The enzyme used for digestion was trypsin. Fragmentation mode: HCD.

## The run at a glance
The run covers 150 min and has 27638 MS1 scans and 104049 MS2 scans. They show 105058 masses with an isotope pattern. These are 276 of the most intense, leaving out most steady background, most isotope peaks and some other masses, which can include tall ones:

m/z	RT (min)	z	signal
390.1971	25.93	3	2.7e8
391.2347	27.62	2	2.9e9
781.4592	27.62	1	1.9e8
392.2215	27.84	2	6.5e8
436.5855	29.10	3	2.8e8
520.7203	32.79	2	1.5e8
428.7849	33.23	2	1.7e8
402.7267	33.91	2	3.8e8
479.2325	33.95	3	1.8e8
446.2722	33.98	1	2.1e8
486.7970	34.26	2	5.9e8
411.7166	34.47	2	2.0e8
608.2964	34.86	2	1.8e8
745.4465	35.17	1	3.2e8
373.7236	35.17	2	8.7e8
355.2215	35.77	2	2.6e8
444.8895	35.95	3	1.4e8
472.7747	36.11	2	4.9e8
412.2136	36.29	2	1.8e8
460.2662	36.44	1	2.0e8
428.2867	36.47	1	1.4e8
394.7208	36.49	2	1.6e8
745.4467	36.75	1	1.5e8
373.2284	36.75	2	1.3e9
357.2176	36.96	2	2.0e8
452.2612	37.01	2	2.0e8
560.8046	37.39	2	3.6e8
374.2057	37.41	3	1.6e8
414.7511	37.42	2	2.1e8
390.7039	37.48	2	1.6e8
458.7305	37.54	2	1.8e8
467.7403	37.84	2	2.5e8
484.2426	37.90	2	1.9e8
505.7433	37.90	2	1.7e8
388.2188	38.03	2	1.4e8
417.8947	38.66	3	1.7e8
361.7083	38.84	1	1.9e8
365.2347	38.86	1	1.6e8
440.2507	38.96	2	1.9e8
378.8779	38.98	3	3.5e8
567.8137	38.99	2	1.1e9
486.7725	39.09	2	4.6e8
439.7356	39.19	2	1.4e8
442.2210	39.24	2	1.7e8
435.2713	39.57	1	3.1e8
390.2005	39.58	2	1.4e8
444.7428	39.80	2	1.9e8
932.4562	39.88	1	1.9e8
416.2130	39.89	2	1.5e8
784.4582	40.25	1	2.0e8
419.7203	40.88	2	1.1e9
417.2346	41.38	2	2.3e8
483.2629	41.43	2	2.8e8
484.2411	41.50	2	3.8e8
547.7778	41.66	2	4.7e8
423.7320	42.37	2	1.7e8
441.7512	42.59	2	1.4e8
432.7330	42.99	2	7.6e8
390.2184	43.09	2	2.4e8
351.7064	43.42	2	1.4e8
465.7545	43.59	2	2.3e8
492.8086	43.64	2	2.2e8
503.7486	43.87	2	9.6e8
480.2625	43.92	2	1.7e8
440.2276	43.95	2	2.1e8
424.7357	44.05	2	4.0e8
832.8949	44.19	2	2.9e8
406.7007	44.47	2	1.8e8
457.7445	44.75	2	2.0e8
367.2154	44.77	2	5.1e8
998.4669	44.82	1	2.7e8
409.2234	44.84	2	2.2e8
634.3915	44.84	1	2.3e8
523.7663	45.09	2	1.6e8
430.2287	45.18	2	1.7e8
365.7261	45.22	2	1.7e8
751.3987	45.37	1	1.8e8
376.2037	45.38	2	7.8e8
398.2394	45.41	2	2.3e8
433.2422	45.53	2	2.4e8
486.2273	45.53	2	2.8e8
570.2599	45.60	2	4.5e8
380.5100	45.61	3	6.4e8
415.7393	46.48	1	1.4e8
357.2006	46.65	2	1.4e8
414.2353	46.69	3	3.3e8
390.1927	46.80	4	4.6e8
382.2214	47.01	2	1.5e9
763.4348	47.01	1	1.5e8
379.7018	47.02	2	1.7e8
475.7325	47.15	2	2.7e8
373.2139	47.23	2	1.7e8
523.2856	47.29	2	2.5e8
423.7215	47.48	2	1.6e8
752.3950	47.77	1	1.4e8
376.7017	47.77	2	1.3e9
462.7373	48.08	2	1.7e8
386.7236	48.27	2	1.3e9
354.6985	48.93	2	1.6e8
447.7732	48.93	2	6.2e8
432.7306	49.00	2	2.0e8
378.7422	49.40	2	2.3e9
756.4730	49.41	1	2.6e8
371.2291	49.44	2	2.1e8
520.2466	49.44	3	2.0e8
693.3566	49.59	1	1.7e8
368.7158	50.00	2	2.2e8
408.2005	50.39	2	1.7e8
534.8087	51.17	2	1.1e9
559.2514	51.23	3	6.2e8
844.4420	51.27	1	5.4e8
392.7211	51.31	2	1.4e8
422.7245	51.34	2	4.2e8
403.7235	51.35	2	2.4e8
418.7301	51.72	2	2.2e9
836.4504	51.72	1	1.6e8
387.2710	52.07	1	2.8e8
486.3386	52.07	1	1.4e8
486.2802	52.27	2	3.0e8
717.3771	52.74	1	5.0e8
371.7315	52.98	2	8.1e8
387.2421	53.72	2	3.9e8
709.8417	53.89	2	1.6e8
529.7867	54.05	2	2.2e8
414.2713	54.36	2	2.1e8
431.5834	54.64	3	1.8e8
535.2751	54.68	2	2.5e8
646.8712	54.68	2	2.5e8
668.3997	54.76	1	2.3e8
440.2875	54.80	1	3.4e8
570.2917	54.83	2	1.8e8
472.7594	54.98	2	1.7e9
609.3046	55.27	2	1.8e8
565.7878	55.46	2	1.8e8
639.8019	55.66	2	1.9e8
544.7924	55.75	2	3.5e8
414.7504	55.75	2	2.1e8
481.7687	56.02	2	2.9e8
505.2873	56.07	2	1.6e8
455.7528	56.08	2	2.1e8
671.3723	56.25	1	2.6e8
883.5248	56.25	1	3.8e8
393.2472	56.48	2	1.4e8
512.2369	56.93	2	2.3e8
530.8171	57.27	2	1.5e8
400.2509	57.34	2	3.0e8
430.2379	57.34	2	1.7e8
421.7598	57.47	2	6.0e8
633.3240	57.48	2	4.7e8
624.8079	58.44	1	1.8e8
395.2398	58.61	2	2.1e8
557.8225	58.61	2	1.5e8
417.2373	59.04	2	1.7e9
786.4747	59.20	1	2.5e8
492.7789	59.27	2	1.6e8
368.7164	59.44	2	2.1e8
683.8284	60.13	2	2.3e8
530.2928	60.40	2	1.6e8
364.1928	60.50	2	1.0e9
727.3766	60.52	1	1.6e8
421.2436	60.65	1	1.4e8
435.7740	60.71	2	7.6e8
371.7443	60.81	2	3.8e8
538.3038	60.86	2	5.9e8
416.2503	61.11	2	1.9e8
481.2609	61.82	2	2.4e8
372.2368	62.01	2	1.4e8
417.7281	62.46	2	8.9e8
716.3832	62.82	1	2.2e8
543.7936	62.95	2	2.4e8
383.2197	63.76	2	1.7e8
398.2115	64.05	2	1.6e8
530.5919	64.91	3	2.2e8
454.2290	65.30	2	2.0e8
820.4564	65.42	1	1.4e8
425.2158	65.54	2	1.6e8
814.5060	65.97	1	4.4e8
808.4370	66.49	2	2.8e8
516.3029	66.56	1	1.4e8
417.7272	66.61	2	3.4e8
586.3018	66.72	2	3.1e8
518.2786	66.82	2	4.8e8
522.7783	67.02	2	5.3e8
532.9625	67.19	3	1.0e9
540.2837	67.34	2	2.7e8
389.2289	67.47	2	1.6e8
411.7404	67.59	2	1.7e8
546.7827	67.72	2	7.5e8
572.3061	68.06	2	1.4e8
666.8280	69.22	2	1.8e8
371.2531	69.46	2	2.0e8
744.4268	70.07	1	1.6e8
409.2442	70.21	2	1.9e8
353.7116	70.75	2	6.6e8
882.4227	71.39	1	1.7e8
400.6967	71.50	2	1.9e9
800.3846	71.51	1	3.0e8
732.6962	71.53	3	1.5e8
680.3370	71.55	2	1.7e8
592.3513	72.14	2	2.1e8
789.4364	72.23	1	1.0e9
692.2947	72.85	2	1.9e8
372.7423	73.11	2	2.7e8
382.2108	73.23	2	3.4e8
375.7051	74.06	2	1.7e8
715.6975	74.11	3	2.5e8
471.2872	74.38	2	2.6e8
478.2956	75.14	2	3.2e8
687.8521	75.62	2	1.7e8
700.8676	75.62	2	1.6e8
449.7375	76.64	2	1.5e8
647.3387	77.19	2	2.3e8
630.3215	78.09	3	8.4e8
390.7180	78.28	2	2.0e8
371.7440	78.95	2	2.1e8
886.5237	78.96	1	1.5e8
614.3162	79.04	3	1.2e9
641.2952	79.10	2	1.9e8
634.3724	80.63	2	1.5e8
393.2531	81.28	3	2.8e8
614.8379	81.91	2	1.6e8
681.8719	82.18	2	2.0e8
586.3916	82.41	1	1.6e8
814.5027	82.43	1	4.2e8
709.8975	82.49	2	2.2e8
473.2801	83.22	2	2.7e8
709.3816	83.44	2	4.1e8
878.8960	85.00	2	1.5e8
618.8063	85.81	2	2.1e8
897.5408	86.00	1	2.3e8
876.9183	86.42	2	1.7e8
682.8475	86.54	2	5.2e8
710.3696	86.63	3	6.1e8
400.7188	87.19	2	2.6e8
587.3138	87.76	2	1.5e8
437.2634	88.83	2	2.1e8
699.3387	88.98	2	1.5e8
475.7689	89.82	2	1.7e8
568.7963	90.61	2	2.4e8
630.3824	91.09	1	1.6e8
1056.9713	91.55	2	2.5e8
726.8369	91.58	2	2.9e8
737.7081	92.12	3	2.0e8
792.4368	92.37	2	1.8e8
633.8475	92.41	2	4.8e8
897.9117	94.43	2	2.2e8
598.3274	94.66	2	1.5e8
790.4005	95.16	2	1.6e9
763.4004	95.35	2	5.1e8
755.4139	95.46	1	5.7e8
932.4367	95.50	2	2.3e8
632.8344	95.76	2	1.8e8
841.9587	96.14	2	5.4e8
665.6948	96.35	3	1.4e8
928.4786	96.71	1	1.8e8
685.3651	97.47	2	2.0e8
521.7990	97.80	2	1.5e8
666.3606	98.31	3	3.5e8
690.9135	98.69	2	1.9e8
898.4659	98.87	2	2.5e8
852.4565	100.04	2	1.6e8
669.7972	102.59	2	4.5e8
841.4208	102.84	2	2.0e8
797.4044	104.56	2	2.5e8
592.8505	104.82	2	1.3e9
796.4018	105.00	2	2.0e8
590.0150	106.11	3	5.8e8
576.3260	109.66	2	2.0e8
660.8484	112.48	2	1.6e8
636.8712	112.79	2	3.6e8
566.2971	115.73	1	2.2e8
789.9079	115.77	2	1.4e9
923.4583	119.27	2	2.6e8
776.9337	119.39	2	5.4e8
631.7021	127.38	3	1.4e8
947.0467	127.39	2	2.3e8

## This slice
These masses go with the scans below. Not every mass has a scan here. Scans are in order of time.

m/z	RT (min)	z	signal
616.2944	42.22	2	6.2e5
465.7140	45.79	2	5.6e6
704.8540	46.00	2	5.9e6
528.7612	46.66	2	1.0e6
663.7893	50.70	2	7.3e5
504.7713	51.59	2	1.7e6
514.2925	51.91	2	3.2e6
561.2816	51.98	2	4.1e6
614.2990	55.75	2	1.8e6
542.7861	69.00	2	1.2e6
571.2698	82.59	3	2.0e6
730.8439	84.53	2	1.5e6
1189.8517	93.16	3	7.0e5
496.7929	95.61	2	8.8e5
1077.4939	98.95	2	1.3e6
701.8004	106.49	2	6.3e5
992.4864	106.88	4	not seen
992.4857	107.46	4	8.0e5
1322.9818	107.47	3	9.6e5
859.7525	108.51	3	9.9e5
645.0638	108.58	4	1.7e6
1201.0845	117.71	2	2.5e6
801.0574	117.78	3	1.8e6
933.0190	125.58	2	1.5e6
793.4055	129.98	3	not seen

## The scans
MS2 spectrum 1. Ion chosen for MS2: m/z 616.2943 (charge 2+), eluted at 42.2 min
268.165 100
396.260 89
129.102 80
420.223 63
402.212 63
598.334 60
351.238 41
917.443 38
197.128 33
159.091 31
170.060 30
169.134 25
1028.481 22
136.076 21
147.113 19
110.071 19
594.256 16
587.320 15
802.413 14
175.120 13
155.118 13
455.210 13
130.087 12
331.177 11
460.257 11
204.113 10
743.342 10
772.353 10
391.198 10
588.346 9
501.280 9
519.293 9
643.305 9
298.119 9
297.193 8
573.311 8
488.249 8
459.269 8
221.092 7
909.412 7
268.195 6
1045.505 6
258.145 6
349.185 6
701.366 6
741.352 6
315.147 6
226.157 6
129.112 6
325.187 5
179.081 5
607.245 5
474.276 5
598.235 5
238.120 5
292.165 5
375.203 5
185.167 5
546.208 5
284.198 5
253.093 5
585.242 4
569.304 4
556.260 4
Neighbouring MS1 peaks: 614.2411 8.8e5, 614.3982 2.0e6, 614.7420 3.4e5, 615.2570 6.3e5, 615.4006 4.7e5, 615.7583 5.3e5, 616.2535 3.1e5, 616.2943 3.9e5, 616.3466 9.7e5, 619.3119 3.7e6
Sequence: WQDTQNGNIR
Reliability: 0.90
Peaks accounted for: y8 at 917.443, imm(W) at 159.091, y9-17 at 1028.481, y7 at 802.413, y1 at 175.120, b2-17 at 298.119, y5 at 573.311, y4 at 459.269, y9 at 1045.505, y6 at 701.366, b2 at 315.147, imm(R) at 129.112

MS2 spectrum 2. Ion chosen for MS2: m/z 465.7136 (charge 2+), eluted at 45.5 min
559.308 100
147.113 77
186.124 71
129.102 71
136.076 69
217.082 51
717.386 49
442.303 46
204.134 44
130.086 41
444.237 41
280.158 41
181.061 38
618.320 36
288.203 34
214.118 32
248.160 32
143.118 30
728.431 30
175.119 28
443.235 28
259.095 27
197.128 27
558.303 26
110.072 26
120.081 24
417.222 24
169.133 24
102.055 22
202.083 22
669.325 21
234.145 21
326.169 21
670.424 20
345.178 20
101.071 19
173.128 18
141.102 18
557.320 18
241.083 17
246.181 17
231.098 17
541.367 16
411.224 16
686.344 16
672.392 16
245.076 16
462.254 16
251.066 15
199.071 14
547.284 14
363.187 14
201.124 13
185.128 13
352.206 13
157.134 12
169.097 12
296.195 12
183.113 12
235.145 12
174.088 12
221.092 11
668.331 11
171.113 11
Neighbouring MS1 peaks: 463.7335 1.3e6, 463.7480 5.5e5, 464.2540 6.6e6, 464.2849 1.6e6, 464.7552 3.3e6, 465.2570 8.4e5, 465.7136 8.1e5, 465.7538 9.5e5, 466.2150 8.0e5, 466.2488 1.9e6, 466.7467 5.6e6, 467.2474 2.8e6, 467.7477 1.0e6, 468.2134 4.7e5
Sequence: DEQFYTK
Reliability: 0.98
Peaks accounted for: y1 at 147.113, y1-18 at 129.102, imm(Y) at 136.076, a2 at 217.082, y1-17 at 130.086, y2 at 248.160, imm(F) at 120.081, imm(E) at 102.055, y5-17 at 669.325, imm(Q) at 101.071, y3 at 411.224, y5 at 686.344, b2 at 245.076

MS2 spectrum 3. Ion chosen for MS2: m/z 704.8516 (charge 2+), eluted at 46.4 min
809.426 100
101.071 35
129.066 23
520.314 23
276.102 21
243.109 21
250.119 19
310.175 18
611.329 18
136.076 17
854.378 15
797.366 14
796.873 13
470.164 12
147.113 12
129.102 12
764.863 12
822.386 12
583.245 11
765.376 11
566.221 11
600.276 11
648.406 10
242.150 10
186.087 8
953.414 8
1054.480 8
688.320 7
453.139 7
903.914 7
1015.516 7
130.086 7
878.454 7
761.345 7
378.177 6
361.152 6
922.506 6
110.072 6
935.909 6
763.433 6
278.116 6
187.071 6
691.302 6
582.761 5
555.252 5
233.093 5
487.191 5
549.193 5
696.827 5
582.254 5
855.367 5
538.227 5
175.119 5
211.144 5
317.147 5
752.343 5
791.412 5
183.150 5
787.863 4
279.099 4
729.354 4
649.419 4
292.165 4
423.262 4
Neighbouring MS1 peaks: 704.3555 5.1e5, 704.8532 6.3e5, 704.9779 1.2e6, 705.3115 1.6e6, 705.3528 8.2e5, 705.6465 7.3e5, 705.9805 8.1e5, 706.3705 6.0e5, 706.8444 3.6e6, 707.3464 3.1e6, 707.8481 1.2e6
Sequence: SGNNNIPTPPQNR
Reliability: 0.80
Peaks accounted for: y7 at 809.426, imm(Q) at 101.071, y5 at 611.329, b5-17 at 470.164, b6-17 at 583.245, b6 at 600.276, y8 at 922.506, b5 at 487.191, b6-18 at 582.254, y1 at 175.119, y7-18 at 791.412

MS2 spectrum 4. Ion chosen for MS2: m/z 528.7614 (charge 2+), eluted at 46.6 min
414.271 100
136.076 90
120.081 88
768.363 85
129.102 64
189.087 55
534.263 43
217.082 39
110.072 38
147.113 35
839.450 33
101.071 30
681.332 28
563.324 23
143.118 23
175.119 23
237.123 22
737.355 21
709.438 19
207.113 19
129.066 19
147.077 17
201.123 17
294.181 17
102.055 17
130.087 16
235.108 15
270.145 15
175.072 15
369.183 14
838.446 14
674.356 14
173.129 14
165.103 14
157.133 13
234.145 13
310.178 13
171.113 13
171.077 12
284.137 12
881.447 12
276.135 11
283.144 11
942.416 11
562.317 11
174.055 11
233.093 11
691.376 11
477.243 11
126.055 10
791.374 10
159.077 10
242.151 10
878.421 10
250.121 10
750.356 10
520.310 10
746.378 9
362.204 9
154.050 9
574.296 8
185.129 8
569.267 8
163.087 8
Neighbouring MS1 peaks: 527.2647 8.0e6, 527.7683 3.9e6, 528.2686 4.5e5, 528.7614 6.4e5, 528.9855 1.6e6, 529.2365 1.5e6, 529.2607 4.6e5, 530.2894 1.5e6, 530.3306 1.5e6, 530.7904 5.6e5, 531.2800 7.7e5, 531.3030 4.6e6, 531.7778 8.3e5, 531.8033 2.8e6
Sequence: SSISFGSSQR as its M+1 isotope
Reliability: 0.99
Peaks accounted for: imm(F) at 120.081, y7 at 768.363, y5 at 534.263, imm(Q) at 101.071, y6 at 681.332, y1 at 175.119, a2 at 147.077, b3-18 at 270.145, b2 at 175.072, y8 at 881.447, y4 at 477.243, y7-18 at 750.356

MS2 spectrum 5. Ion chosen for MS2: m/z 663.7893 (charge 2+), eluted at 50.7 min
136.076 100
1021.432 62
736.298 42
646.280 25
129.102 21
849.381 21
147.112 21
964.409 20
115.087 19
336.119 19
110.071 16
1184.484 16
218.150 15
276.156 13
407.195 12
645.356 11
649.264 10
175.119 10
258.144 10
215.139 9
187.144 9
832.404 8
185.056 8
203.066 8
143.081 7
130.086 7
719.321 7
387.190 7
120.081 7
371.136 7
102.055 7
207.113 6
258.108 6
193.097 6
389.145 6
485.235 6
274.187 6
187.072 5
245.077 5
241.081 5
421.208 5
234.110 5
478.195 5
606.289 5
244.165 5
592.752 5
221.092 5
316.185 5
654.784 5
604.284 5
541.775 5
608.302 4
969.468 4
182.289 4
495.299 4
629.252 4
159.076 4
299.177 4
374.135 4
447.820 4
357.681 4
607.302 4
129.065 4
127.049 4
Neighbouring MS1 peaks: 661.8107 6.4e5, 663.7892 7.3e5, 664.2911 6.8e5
Sequence: AAYGDISDEEEK
Reliability: 0.99
Peaks accounted for: imm(Y) at 136.076, y9 at 1021.432, y6 at 736.298, y1-18 at 129.102, y7 at 849.381, y1 at 147.112, y8 at 964.409, a2 at 115.087, int. YGD at 336.119, y10 at 1184.484, y2 at 276.156, y5 at 649.264, y2-18 at 258.144, int. SD-18 at 185.056, int. SD at 203.066, b2 at 143.081, y1-17 at 130.086, y3-18 at 387.190, imm(E) at 102.055, int. YG-28 at 193.097, b5 at 478.195, y10(2+) at 592.752, int. YG at 221.092, parent-18(2+) at 654.784
Another precursor seems to contribute: DELHLDEQEAK, 2+, precursor 663.81. Ions: y2 at 218.150, b2 at 245.077, b5 at 608.302, y6 at 719.321, y7 at 832.404, y8 at 969.468

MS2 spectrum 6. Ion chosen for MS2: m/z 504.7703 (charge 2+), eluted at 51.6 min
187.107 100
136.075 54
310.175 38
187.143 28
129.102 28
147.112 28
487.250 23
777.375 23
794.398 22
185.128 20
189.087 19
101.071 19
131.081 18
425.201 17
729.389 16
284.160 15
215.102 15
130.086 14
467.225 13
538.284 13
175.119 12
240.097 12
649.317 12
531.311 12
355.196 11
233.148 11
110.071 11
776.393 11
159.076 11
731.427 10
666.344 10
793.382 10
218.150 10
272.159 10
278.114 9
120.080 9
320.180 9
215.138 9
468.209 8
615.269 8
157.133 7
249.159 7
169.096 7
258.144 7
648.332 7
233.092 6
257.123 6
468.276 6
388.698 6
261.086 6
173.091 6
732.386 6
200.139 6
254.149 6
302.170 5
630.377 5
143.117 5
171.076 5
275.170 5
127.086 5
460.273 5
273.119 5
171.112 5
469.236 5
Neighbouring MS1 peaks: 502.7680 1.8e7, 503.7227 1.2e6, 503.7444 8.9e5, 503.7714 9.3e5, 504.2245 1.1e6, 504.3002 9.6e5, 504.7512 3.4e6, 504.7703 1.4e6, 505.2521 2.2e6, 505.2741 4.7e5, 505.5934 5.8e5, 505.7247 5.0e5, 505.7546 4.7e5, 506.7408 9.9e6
Sequence: YNTVALEAK
Reliability: 0.95
Peaks accounted for: imm(Y) at 136.075, y1-18 at 129.102, y1 at 147.112, y1-17 at 130.086, y5 at 531.311, y7 at 731.427, y2 at 218.150, b2 at 278.114, b2-17 at 261.086, y2-18 at 200.139, y6 at 630.377, y4 at 460.273

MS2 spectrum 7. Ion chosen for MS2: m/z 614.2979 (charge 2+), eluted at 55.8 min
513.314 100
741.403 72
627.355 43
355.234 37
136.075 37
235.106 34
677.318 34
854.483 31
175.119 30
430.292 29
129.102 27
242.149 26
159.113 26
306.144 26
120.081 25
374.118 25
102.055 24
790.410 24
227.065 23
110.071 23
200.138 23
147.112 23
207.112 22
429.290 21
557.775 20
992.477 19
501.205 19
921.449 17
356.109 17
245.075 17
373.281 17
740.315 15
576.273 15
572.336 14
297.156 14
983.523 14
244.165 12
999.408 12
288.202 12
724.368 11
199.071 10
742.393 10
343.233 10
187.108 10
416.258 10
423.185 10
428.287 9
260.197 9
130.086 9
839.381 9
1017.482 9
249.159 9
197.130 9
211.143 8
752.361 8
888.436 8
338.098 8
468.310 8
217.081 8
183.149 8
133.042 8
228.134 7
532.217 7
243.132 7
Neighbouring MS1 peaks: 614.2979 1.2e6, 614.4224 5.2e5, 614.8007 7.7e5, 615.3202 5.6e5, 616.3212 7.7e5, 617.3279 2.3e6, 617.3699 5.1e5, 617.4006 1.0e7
Sequence: EDELNNPGAIR
Reliability: 0.90
Peaks accounted for: y5 at 513.314, y7 at 741.403, y6 at 627.355, y8 at 854.483, y1 at 175.119, int. GAI at 242.149, b3 at 374.118, a1 at 102.055, b2-18 at 227.065, b3-18 at 356.109, b2 at 245.075, y9 at 983.523, y2 at 288.202, y7-17 at 724.368, y4 at 416.258, a2 at 217.081

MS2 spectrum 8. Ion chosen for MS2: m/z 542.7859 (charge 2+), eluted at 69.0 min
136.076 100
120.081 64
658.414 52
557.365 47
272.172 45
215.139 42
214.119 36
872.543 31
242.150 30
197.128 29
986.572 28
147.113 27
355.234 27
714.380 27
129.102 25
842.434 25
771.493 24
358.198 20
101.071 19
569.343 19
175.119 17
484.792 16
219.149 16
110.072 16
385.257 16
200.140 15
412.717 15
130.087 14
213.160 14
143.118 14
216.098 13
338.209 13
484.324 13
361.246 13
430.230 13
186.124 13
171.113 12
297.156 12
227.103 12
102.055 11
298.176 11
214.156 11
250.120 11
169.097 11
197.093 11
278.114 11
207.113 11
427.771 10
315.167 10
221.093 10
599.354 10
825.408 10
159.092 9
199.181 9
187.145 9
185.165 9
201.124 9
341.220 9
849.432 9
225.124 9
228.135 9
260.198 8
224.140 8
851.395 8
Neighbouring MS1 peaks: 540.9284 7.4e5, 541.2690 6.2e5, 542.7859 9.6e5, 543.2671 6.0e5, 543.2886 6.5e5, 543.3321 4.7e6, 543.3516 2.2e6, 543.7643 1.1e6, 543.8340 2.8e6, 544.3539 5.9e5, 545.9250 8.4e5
Sequence: EIQDDVLPR
Reliability: 0.99
Peaks accounted for: y2 at 272.172, a2 at 215.139, y6 at 714.380, y7 at 842.434, imm(Q) at 101.071, y1 at 175.119, y3 at 385.257, y7-18(2+) at 412.717, y4 at 484.324, a1 at 102.055, y5 at 599.354, y7-17 at 825.408, b2-18 at 225.124

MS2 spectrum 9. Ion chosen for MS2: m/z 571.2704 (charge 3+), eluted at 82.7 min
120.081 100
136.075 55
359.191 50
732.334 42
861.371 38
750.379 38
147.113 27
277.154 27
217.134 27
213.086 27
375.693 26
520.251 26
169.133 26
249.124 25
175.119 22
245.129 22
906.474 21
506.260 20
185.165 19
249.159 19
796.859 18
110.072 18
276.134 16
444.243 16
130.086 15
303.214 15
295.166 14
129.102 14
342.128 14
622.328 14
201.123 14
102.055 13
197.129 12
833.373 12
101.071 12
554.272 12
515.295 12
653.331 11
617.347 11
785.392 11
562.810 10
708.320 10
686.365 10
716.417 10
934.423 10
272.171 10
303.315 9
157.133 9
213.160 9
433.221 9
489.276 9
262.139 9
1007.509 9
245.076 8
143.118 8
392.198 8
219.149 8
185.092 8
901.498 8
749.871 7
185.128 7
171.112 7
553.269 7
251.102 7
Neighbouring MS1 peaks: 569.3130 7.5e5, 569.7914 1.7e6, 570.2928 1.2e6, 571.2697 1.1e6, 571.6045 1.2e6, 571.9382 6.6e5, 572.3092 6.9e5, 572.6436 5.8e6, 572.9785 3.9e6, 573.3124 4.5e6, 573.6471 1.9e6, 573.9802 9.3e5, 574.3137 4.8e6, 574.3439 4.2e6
Sequence: RFESPDETPFFPDK
Reliability: 0.99
Peaks accounted for: imm(F) at 120.081, y3 at 359.191, b6 at 732.334, b7 at 861.371, y6 at 750.379, y1 at 147.113, y6(2+) at 375.693, b4 at 520.251, y4 at 506.260, y1-17 at 130.086, y1-18 at 129.102, int. PDE at 342.128, imm(E) at 102.055, a7 at 833.373, y5 at 653.331, b3 at 433.221, y2 at 262.139, int. PFF at 392.198

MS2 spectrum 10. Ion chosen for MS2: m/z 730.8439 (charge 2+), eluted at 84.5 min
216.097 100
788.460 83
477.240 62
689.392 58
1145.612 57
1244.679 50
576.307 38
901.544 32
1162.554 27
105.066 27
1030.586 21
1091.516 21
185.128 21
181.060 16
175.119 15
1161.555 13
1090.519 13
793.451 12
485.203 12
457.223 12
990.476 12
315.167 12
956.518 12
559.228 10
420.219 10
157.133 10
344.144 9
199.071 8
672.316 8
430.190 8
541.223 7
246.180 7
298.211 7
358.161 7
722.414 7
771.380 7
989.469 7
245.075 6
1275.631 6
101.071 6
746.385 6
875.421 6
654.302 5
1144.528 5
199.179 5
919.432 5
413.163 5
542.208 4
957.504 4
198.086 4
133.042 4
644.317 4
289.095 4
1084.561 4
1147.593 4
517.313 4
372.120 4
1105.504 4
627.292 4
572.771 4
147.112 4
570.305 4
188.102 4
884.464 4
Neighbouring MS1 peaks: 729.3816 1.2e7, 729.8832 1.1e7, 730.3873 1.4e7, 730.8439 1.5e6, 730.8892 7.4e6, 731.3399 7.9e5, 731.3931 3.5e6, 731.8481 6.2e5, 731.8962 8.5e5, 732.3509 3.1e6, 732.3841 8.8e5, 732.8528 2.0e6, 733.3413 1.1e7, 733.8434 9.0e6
Sequence: TDC(+57.02)QYAYLTGIR
Reliability: 0.70
Peaks accounted for: y1 at 175.119, y7 at 793.451, y8 at 956.518, b2-18 at 199.071, y6 at 722.414, imm(Q) at 101.071, imm(C(cam)) at 133.042, y9 at 1084.561

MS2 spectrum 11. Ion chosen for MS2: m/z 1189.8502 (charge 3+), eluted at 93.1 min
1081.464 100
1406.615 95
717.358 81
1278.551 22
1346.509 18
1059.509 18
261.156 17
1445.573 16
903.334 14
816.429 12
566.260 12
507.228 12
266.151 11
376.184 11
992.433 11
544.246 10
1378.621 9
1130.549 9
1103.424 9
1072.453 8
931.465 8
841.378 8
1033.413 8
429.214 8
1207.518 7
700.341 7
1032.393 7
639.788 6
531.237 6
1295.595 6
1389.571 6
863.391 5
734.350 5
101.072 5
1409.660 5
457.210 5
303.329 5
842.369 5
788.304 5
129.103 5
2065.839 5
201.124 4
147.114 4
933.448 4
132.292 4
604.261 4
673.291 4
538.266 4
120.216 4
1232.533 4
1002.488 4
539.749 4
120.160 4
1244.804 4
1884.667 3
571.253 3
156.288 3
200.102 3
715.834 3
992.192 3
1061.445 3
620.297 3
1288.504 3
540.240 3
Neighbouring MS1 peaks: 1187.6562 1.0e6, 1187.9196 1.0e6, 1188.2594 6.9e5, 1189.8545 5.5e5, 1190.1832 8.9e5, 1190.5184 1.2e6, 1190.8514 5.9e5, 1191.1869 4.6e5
Sequence: DLEAHPAEESQAQPPAYDEDDEAGADVPLMDNK
Reliability: 0.99
Peaks accounted for: y20(2+) at 1081.464, b13 at 1406.615, y6 at 717.358, b12 at 1278.551, y10 at 1059.509, y2 at 261.156, y7 at 816.429, b5 at 566.260, y4 at 507.228, int. PPA at 266.151, y3 at 376.184, b9 at 992.433, a13 at 1378.621, y11 at 1130.549, y20-18(2+) at 1072.453, y8 at 931.465, int. PPAY at 429.214, b11 at 1207.518, y6-17 at 700.341, b12(2+) at 639.788, b10-18(2+) at 531.237, b13-17 at 1389.571, b8 at 863.391, b7 at 734.350, imm(Q) at 101.072, int. PLMD at 457.210, y1-18 at 129.103, a2 at 201.124, y1 at 147.114, b11(2+) at 604.261, a5 at 538.266, y9 at 1002.488, int. PLMDN at 571.253, int. QA at 200.102, b10-18 at 1061.445, y5 at 620.297, b10(2+) at 540.240

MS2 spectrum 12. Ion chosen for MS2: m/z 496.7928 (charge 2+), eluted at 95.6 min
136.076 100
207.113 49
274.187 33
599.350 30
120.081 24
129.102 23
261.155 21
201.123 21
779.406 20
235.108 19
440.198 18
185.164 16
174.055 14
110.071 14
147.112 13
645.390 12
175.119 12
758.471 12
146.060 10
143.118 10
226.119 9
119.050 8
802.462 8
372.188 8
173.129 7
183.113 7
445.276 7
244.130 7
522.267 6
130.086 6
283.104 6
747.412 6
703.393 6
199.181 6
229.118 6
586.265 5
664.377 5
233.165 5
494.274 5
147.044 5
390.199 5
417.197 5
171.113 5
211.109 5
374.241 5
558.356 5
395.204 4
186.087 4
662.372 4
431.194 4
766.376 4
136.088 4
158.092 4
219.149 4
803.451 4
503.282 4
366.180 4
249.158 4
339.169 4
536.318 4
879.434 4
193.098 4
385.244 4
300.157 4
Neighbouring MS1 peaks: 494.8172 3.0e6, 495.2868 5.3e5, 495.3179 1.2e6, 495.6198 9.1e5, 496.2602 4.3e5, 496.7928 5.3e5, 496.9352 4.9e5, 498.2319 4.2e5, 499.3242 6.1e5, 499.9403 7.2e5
Sequence: SFLSLALNK
Reliability: 0.99
Peaks accounted for: a2 at 207.113, imm(F) at 120.081, y1-18 at 129.102, y2 at 261.155, b2 at 235.108, y1 at 147.112, y6 at 645.390, y7 at 758.471, y4 at 445.276, y2-17 at 244.130, y1-17 at 130.086, y3 at 374.241, y5 at 558.356, int. LSLA at 385.244

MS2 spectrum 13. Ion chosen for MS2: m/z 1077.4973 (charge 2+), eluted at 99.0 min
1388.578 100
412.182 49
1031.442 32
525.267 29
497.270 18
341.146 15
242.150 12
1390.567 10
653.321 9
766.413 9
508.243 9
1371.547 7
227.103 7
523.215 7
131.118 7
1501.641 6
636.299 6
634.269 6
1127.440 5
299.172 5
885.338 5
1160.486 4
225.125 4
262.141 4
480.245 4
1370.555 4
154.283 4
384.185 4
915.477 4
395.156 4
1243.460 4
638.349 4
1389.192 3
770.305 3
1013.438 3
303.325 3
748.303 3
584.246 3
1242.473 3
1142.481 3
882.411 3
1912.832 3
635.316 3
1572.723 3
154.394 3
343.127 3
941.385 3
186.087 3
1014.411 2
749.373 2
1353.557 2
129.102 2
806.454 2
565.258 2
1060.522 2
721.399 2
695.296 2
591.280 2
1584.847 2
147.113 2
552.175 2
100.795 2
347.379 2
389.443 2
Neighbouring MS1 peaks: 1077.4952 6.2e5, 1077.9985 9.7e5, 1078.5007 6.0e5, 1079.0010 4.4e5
Sequence: LQPENAIPMEPWNGEADDK
Reliability: 0.99
Peaks accounted for: y12 at 1388.578, int. PENA at 412.182, y9 at 1031.442, int. PENAI at 525.267, int. PEN at 341.146, b2 at 242.150, b6 at 653.321, b7 at 766.413, y12-17 at 1371.547, int. PE at 227.103, y13 at 1501.641, b6-17 at 636.299, y6 at 634.269, int. NAI at 299.172, y10 at 1160.486, b2-17 at 225.125, y2 at 262.141, y12-18 at 1370.555, y9-18 at 1013.438, y7 at 748.303, int. PWNGE at 584.246, y10-18 at 1142.481, y17 at 1912.832, b6-18 at 635.316, y14 at 1572.723, int. NA at 186.087, y9-17 at 1014.411, b7-17 at 749.373, y1-18 at 129.102, b5-17 at 565.258, y1 at 147.113

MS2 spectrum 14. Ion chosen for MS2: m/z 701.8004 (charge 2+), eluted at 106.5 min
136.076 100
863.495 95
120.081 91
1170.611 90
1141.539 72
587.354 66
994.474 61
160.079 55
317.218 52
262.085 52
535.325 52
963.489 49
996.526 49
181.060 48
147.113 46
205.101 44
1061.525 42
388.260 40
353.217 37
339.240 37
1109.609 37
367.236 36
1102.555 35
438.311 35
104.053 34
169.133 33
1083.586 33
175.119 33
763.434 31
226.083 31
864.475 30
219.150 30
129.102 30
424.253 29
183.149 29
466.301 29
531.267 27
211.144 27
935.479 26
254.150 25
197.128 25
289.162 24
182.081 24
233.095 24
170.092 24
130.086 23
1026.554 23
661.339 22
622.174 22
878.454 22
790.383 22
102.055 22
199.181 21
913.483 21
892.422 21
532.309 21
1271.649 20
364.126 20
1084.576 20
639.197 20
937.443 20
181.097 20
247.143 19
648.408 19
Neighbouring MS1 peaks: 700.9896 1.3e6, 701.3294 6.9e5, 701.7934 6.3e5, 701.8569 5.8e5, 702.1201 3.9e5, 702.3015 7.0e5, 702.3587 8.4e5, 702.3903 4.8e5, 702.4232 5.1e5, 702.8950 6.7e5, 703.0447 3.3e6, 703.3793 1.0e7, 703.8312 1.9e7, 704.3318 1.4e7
Sequence: none found

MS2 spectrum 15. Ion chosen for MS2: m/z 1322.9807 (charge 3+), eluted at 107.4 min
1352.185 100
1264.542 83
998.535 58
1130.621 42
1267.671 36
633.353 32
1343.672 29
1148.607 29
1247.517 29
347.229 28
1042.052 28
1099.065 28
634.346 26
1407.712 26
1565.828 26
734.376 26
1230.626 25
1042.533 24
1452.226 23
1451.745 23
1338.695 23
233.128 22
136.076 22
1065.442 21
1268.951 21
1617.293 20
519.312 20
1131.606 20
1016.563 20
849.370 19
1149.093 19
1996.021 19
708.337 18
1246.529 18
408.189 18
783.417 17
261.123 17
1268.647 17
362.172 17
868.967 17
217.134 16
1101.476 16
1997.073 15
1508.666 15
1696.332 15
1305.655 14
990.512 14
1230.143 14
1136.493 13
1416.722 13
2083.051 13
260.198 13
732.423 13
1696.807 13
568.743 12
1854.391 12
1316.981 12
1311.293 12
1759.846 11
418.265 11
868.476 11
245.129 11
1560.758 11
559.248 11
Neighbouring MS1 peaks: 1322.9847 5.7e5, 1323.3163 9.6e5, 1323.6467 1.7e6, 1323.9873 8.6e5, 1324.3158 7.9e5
Sequence: YPTAGSSANSEAQPFYVNSPYGINLAHNGNLVNTASLK
Reliability: 0.99
Peaks accounted for: y25(2+) at 1352.185, b13 at 1264.542, y19(2+) at 998.535, y11 at 1130.621, y12 at 1267.671, y6 at 633.353, y25-17(2+) at 1343.672, y22(2+) at 1148.607, b13-17 at 1247.517, y3 at 347.229, y20(2+) at 1042.052, y21(2+) at 1099.065, y12(2+) at 634.346, y26-17(2+) at 1407.712, y15 at 1565.828, y27(2+) at 1451.745, y13 at 1338.695, a2 at 233.128, imm(Y) at 136.076, b11 at 1065.442, y5 at 519.312, y10 at 1016.563, b9 at 849.370, int. PFYVNS at 708.337, b13-18 at 1246.529, int. PFY at 408.189, y15(2+) at 783.417, b2 at 261.123, b3 at 362.172, int. PF-28 at 217.134, b15 at 1508.666, y23(2+) at 1230.143, b12 at 1136.493, y2 at 260.198, y7 at 732.423, b36(2+) at 1854.391, parent-18(3+) at 1316.981, y4 at 418.265, y17(2+) at 868.476, int. PF at 245.129, b6-18 at 559.248

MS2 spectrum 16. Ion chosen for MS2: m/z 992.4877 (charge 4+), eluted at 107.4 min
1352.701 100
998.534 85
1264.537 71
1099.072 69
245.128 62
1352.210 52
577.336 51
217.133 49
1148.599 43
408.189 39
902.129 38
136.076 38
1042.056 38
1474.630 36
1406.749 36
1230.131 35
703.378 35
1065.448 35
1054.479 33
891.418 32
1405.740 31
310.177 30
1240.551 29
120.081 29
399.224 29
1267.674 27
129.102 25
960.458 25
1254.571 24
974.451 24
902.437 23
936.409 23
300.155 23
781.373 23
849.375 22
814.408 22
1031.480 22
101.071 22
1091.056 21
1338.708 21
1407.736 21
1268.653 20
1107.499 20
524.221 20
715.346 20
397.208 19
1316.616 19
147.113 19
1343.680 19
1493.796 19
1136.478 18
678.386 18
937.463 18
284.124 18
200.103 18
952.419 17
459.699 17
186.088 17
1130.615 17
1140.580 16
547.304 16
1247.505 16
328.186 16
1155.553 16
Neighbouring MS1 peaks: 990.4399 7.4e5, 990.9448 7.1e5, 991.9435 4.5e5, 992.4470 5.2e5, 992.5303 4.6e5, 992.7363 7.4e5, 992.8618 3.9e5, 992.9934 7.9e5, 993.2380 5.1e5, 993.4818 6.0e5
Same neutral mass as scan 15, at another charge and at about the same time. The peaks in common include that scan's y12, y13, y19(2+), y20(2+), y21(2+), y22(2+), y23(2+) and y25(2+).
Sequence: YPTAGSSANSEAQPFYVNSPYGINLAHNGNLVNTASLK
Reliability: 0.90
Peaks accounted for: y25(2+)+i at 1352.701, y19(2+) at 998.534, b13 at 1264.537, y21(2+) at 1099.072, y25(2+) at 1352.210, y22(2+) at 1148.599, int. PFY at 408.189, imm(Y) at 136.076, y20(2+) at 1042.056, y23(2+) at 1230.131, b11 at 1065.448, imm(F) at 120.081, y12 at 1267.674, y1-18 at 129.102, b10 at 936.409, b9 at 849.375, imm(Q) at 101.071, y13 at 1338.708, y1 at 147.113, y25-17(2+) at 1343.680, b12 at 1136.478, y11 at 1130.615, b13-17 at 1247.505

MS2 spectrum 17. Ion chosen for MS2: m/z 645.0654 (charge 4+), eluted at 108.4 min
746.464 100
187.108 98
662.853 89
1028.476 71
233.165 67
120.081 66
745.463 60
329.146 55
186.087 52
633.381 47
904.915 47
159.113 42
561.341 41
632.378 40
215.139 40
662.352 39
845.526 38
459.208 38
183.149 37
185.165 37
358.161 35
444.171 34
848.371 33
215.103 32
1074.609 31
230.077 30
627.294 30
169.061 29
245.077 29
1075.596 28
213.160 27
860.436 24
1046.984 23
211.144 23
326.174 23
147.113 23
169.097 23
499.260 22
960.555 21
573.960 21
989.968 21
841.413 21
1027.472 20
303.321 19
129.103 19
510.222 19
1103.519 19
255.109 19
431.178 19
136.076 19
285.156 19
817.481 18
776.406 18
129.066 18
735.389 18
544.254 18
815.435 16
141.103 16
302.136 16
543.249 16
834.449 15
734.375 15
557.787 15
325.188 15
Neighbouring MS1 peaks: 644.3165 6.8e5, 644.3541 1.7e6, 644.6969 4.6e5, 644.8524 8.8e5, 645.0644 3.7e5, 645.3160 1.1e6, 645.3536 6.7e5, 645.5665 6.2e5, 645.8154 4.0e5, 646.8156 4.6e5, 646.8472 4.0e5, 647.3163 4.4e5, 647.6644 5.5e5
Sequence: GQSVLNGLLDDC(+57.02)HDLVNDLSHQK
Reliability: 0.90
Peaks accounted for: b2 at 186.087, y15(2+) at 904.915, y14(2+) at 848.371, b2-17 at 169.061, y18(2+) at 1046.984, y1 at 147.113, y4 at 499.260, y17(2+) at 989.968, y7 at 841.413, y1-18 at 129.103, y19(2+) at 1103.519, b3-18 at 255.109

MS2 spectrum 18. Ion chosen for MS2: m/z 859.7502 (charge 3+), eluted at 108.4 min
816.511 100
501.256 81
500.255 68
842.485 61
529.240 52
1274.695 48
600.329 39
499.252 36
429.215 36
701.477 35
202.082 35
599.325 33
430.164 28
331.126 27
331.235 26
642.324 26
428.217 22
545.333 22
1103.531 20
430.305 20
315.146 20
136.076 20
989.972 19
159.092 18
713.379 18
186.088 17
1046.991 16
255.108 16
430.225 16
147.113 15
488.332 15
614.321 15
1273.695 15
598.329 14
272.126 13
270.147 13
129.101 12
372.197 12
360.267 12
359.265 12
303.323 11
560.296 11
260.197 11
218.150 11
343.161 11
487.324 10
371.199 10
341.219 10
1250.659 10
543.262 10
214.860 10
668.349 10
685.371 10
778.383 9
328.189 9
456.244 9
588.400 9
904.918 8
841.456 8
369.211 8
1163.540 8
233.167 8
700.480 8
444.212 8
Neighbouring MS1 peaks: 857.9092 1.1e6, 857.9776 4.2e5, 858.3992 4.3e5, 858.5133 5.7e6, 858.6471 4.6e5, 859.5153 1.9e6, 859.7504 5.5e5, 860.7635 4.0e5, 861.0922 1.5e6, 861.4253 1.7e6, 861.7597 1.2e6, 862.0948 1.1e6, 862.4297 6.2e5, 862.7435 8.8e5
Same neutral mass as scan 17, at another charge and at about the same time. Shared peaks include scan 17's b2, y1, y15(2+), y17(2+), y18(2+) and y19(2+).
Sequence: GQSVLNGLLDDC(+57.02)HDLVNDLSHQK
Reliability: 0.90
Peaks accounted for: y19(2+) at 1103.531, y17(2+) at 989.972, b2 at 186.088, y18(2+) at 1046.991, b3-18 at 255.108, y1 at 147.113, y1-18 at 129.101, y15(2+) at 904.918

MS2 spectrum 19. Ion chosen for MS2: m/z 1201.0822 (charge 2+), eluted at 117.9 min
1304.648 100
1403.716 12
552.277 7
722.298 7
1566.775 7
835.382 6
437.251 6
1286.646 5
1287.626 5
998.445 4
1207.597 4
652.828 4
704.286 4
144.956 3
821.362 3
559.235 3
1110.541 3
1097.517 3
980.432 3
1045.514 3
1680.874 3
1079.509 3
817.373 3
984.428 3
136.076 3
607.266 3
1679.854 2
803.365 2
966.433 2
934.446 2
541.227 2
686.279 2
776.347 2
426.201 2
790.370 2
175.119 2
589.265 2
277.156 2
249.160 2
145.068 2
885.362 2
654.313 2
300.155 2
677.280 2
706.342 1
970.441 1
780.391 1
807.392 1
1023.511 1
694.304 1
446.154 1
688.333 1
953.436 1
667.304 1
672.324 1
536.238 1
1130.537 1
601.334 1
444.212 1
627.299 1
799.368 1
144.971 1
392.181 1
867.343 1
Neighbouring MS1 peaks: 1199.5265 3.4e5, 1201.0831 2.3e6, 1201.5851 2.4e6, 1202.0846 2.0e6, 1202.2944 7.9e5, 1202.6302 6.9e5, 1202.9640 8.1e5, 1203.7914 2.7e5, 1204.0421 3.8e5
Sequence: YLDGSGELYVPPSGSVIDDYVR
Reliability: 0.99
Peaks accounted for: y12 at 1304.648, y13 at 1403.716, y4 at 552.277, b7 at 722.298, y14 at 1566.775, b8 at 835.382, y3 at 437.251, y12-18 at 1286.646, y12-17 at 1287.626, b9 at 998.445, y11 at 1207.597, y12(2+) at 652.828, b7-18 at 704.286, y10 at 1110.541, b10 at 1097.517, b9-18 at 980.432, b10-18 at 1079.509, b8-18 at 817.373, imm(Y) at 136.076, y15 at 1679.854, int. PPSGS at 426.201, y1 at 175.119, b2 at 277.156, a2 at 249.160, int. GEL at 300.155, y6 at 780.391, a8 at 807.392, y9 at 1023.511, a7 at 694.304, y5 at 667.304, b5 at 536.238, b3 at 392.181

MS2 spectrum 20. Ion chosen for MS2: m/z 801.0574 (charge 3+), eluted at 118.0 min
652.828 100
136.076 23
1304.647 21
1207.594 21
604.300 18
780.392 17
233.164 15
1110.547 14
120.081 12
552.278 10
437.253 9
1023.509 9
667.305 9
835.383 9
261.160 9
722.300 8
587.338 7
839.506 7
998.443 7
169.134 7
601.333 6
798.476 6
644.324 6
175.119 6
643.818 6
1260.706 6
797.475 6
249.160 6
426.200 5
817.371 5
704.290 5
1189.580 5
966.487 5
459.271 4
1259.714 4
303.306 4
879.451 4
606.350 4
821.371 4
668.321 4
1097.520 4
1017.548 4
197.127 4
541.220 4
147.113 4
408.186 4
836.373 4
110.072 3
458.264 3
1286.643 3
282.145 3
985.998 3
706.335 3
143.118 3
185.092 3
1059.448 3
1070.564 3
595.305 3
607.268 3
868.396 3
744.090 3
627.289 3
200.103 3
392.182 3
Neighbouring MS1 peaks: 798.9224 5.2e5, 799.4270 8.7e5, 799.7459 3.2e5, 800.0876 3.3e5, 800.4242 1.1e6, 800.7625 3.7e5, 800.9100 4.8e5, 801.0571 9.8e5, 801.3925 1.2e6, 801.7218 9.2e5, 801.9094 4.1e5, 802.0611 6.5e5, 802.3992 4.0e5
Same neutral mass as scan 19, in a different charge state and at about the same time. Shared peaks include scan 19's y4, y5, y6, y9, y10, y11, y12 and y12(2+).
Sequence: YLDGSGELYVPPSGSVIDDYVR
Reliability: 0.99
Peaks accounted for: y12(2+) at 652.828, imm(Y) at 136.076, y12 at 1304.647, y11 at 1207.594, y11(2+) at 604.300, y6 at 780.392, y10 at 1110.547, y4 at 552.278, y3 at 437.253, y9 at 1023.509, y5 at 667.305, b8 at 835.383, b7 at 722.300, b9 at 998.443, int. VP-28 at 169.134, y12-18(2+)+i at 644.324, y1 at 175.119, y12-18(2+) at 643.818, a2 at 249.160, int. PPSGS at 426.200, b8-18 at 817.371, b7-18 at 704.290, y11-18 at 1189.580, y8 at 966.487, y7 at 879.451, b10 at 1097.520, int. VP at 197.127, y12-18 at 1286.643, int. PPS at 282.145, int. PS at 185.092, b3 at 392.182

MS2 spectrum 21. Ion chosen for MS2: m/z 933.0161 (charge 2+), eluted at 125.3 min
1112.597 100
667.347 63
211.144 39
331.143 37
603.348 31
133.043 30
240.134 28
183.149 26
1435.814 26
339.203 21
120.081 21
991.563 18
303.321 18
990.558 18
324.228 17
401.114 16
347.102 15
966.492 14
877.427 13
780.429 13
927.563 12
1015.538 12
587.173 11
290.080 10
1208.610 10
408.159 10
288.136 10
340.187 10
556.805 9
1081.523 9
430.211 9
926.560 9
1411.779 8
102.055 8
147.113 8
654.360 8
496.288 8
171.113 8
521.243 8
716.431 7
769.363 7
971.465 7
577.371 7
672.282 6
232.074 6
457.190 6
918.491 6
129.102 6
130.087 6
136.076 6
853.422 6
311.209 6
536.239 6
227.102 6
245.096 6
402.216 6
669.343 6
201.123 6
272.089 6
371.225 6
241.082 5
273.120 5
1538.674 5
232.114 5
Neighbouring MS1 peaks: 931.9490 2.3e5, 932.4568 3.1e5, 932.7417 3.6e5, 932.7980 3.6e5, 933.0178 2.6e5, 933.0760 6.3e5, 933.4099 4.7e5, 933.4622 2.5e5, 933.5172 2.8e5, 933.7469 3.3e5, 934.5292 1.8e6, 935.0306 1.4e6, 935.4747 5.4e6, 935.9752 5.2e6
Sequence: VAC(+57.02)VPLLPPPEDVAFLK
Reliability: 0.99
Peaks accounted for: y10 at 1112.597, b3 at 331.143, imm(C(cam)) at 133.043, y13 at 1435.814, imm(F) at 120.081, int. PLL at 324.228, y9 at 1015.538, y10(2+) at 556.805, b4 at 430.211, imm(E) at 102.055, y1 at 147.113, b2 at 171.113, y5 at 577.371, y8 at 918.491, y1-18 at 129.102, y1-17 at 130.087, a4 at 402.216

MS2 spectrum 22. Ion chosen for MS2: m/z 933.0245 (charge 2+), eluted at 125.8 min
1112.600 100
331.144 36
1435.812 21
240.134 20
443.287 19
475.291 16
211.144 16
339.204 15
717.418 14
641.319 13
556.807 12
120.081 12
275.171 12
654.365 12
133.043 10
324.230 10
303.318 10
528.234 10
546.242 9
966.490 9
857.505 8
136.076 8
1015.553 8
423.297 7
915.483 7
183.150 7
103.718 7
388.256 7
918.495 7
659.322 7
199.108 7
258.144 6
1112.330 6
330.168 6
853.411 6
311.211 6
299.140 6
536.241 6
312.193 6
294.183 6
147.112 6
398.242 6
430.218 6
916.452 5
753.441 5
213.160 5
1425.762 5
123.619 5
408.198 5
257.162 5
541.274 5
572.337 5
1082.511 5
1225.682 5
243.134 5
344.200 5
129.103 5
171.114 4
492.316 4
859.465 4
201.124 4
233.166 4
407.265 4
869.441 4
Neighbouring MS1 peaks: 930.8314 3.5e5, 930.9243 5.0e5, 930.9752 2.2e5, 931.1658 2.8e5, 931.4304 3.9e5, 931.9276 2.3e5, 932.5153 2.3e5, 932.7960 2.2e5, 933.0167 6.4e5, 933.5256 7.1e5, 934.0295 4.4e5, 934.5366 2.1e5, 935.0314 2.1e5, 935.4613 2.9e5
Same precursor as scan 21. The peaks in common include scan 21's b3, b4, y1, y8, y9, y10, y10(2+) and y13.
Sequence: VAC(+57.02)VPLLPPPEDVAFLK
Reliability: 0.90
Peaks accounted for: y10 at 1112.600, b3 at 331.144, y13 at 1435.812, y10(2+) at 556.807, imm(F) at 120.081, imm(C(cam)) at 133.043, int. PLL at 324.230, y9 at 1015.553, int. VPLL at 423.297, y8 at 918.495, y1 at 147.112, b4 at 430.218, b7 at 753.441, y11 at 1225.682, y1-18 at 129.103, b2 at 171.114, y3 at 407.265

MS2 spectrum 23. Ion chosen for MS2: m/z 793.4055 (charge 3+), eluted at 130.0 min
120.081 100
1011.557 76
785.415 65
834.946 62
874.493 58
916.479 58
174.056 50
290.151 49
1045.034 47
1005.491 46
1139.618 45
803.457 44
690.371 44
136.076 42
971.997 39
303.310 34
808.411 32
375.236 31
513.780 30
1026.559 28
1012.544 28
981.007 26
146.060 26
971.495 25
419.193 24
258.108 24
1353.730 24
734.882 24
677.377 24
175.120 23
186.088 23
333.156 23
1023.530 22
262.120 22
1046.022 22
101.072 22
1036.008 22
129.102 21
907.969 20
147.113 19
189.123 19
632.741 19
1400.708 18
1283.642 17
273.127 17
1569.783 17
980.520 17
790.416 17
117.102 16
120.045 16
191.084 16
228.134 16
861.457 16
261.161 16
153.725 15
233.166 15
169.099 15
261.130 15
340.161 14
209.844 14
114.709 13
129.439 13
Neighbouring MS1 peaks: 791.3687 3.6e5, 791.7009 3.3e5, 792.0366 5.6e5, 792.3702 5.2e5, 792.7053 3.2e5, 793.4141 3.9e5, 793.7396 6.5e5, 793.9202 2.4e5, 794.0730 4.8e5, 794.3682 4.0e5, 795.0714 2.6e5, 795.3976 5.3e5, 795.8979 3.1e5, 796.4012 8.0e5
Sequence: VW(+3.99)EQYVTDTLQHALSLDSLR
Reliability: 0.85
Peaks accounted for: y9 at 1011.557, y14(2+) at 785.415, y15(2+) at 834.946, y8 at 874.493, y16(2+) at 916.479, b2 at 290.151, y18(2+) at 1045.034, y10 at 1139.618, y7 at 803.457, y6 at 690.371, imm(Y) at 136.076, y17-17(2+) at 971.997, y3 at 375.236, y17-18(2+) at 971.495, b3 at 419.193, int. EQ at 258.108, y12 at 1353.730, y13(2+) at 734.882, y12(2+) at 677.377, y1 at 175.120, b18(2+) at 1046.022, imm(Q) at 101.072, y18-18(2+) at 1036.008, y16-17(2+) at 907.969, y17(2+) at 980.520

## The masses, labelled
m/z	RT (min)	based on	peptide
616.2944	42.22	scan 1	WQDTQNGNIR
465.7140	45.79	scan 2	DEQFYTK
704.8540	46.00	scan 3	SGNNNIPTPPQNR (uncertain)
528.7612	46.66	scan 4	SSISFGSSQR as its M+1 isotope
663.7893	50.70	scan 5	AAYGDISDEEEK
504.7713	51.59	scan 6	YNTVALEAK
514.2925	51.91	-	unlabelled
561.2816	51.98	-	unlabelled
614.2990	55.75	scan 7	EDELNNPGAIR
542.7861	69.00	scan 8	EIQDDVLPR
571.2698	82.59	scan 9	RFESPDETPFFPDK
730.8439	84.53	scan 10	TDC(+57.02)QYAYLTGIR (uncertain)
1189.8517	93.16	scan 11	DLEAHPAEESQAQPPAYDEDDEAGADVPLMDNK
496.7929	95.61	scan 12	SFLSLALNK
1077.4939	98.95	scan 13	LQPENAIPMEPWNGEADDK
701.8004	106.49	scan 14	unlabelled
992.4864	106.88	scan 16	YPTAGSSANSEAQPFYVNSPYGINLAHNGNLVNTASLK
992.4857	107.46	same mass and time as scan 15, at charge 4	YPTAGSSANSEAQPFYVNSPYGINLAHNGNLVNTASLK
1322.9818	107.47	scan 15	YPTAGSSANSEAQPFYVNSPYGINLAHNGNLVNTASLK
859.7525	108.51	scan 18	GQSVLNGLLDDC(+57.02)HDLVNDLSHQK
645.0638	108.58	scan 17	GQSVLNGLLDDC(+57.02)HDLVNDLSHQK
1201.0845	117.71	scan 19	YLDGSGELYVPPSGSVIDDYVR
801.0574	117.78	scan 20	YLDGSGELYVPPSGSVIDDYVR
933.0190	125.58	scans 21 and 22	VAC(+57.02)VPLLPPPEDVAFLK
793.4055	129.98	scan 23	VW(+3.99)EQYVTDTLQHALSLDSLR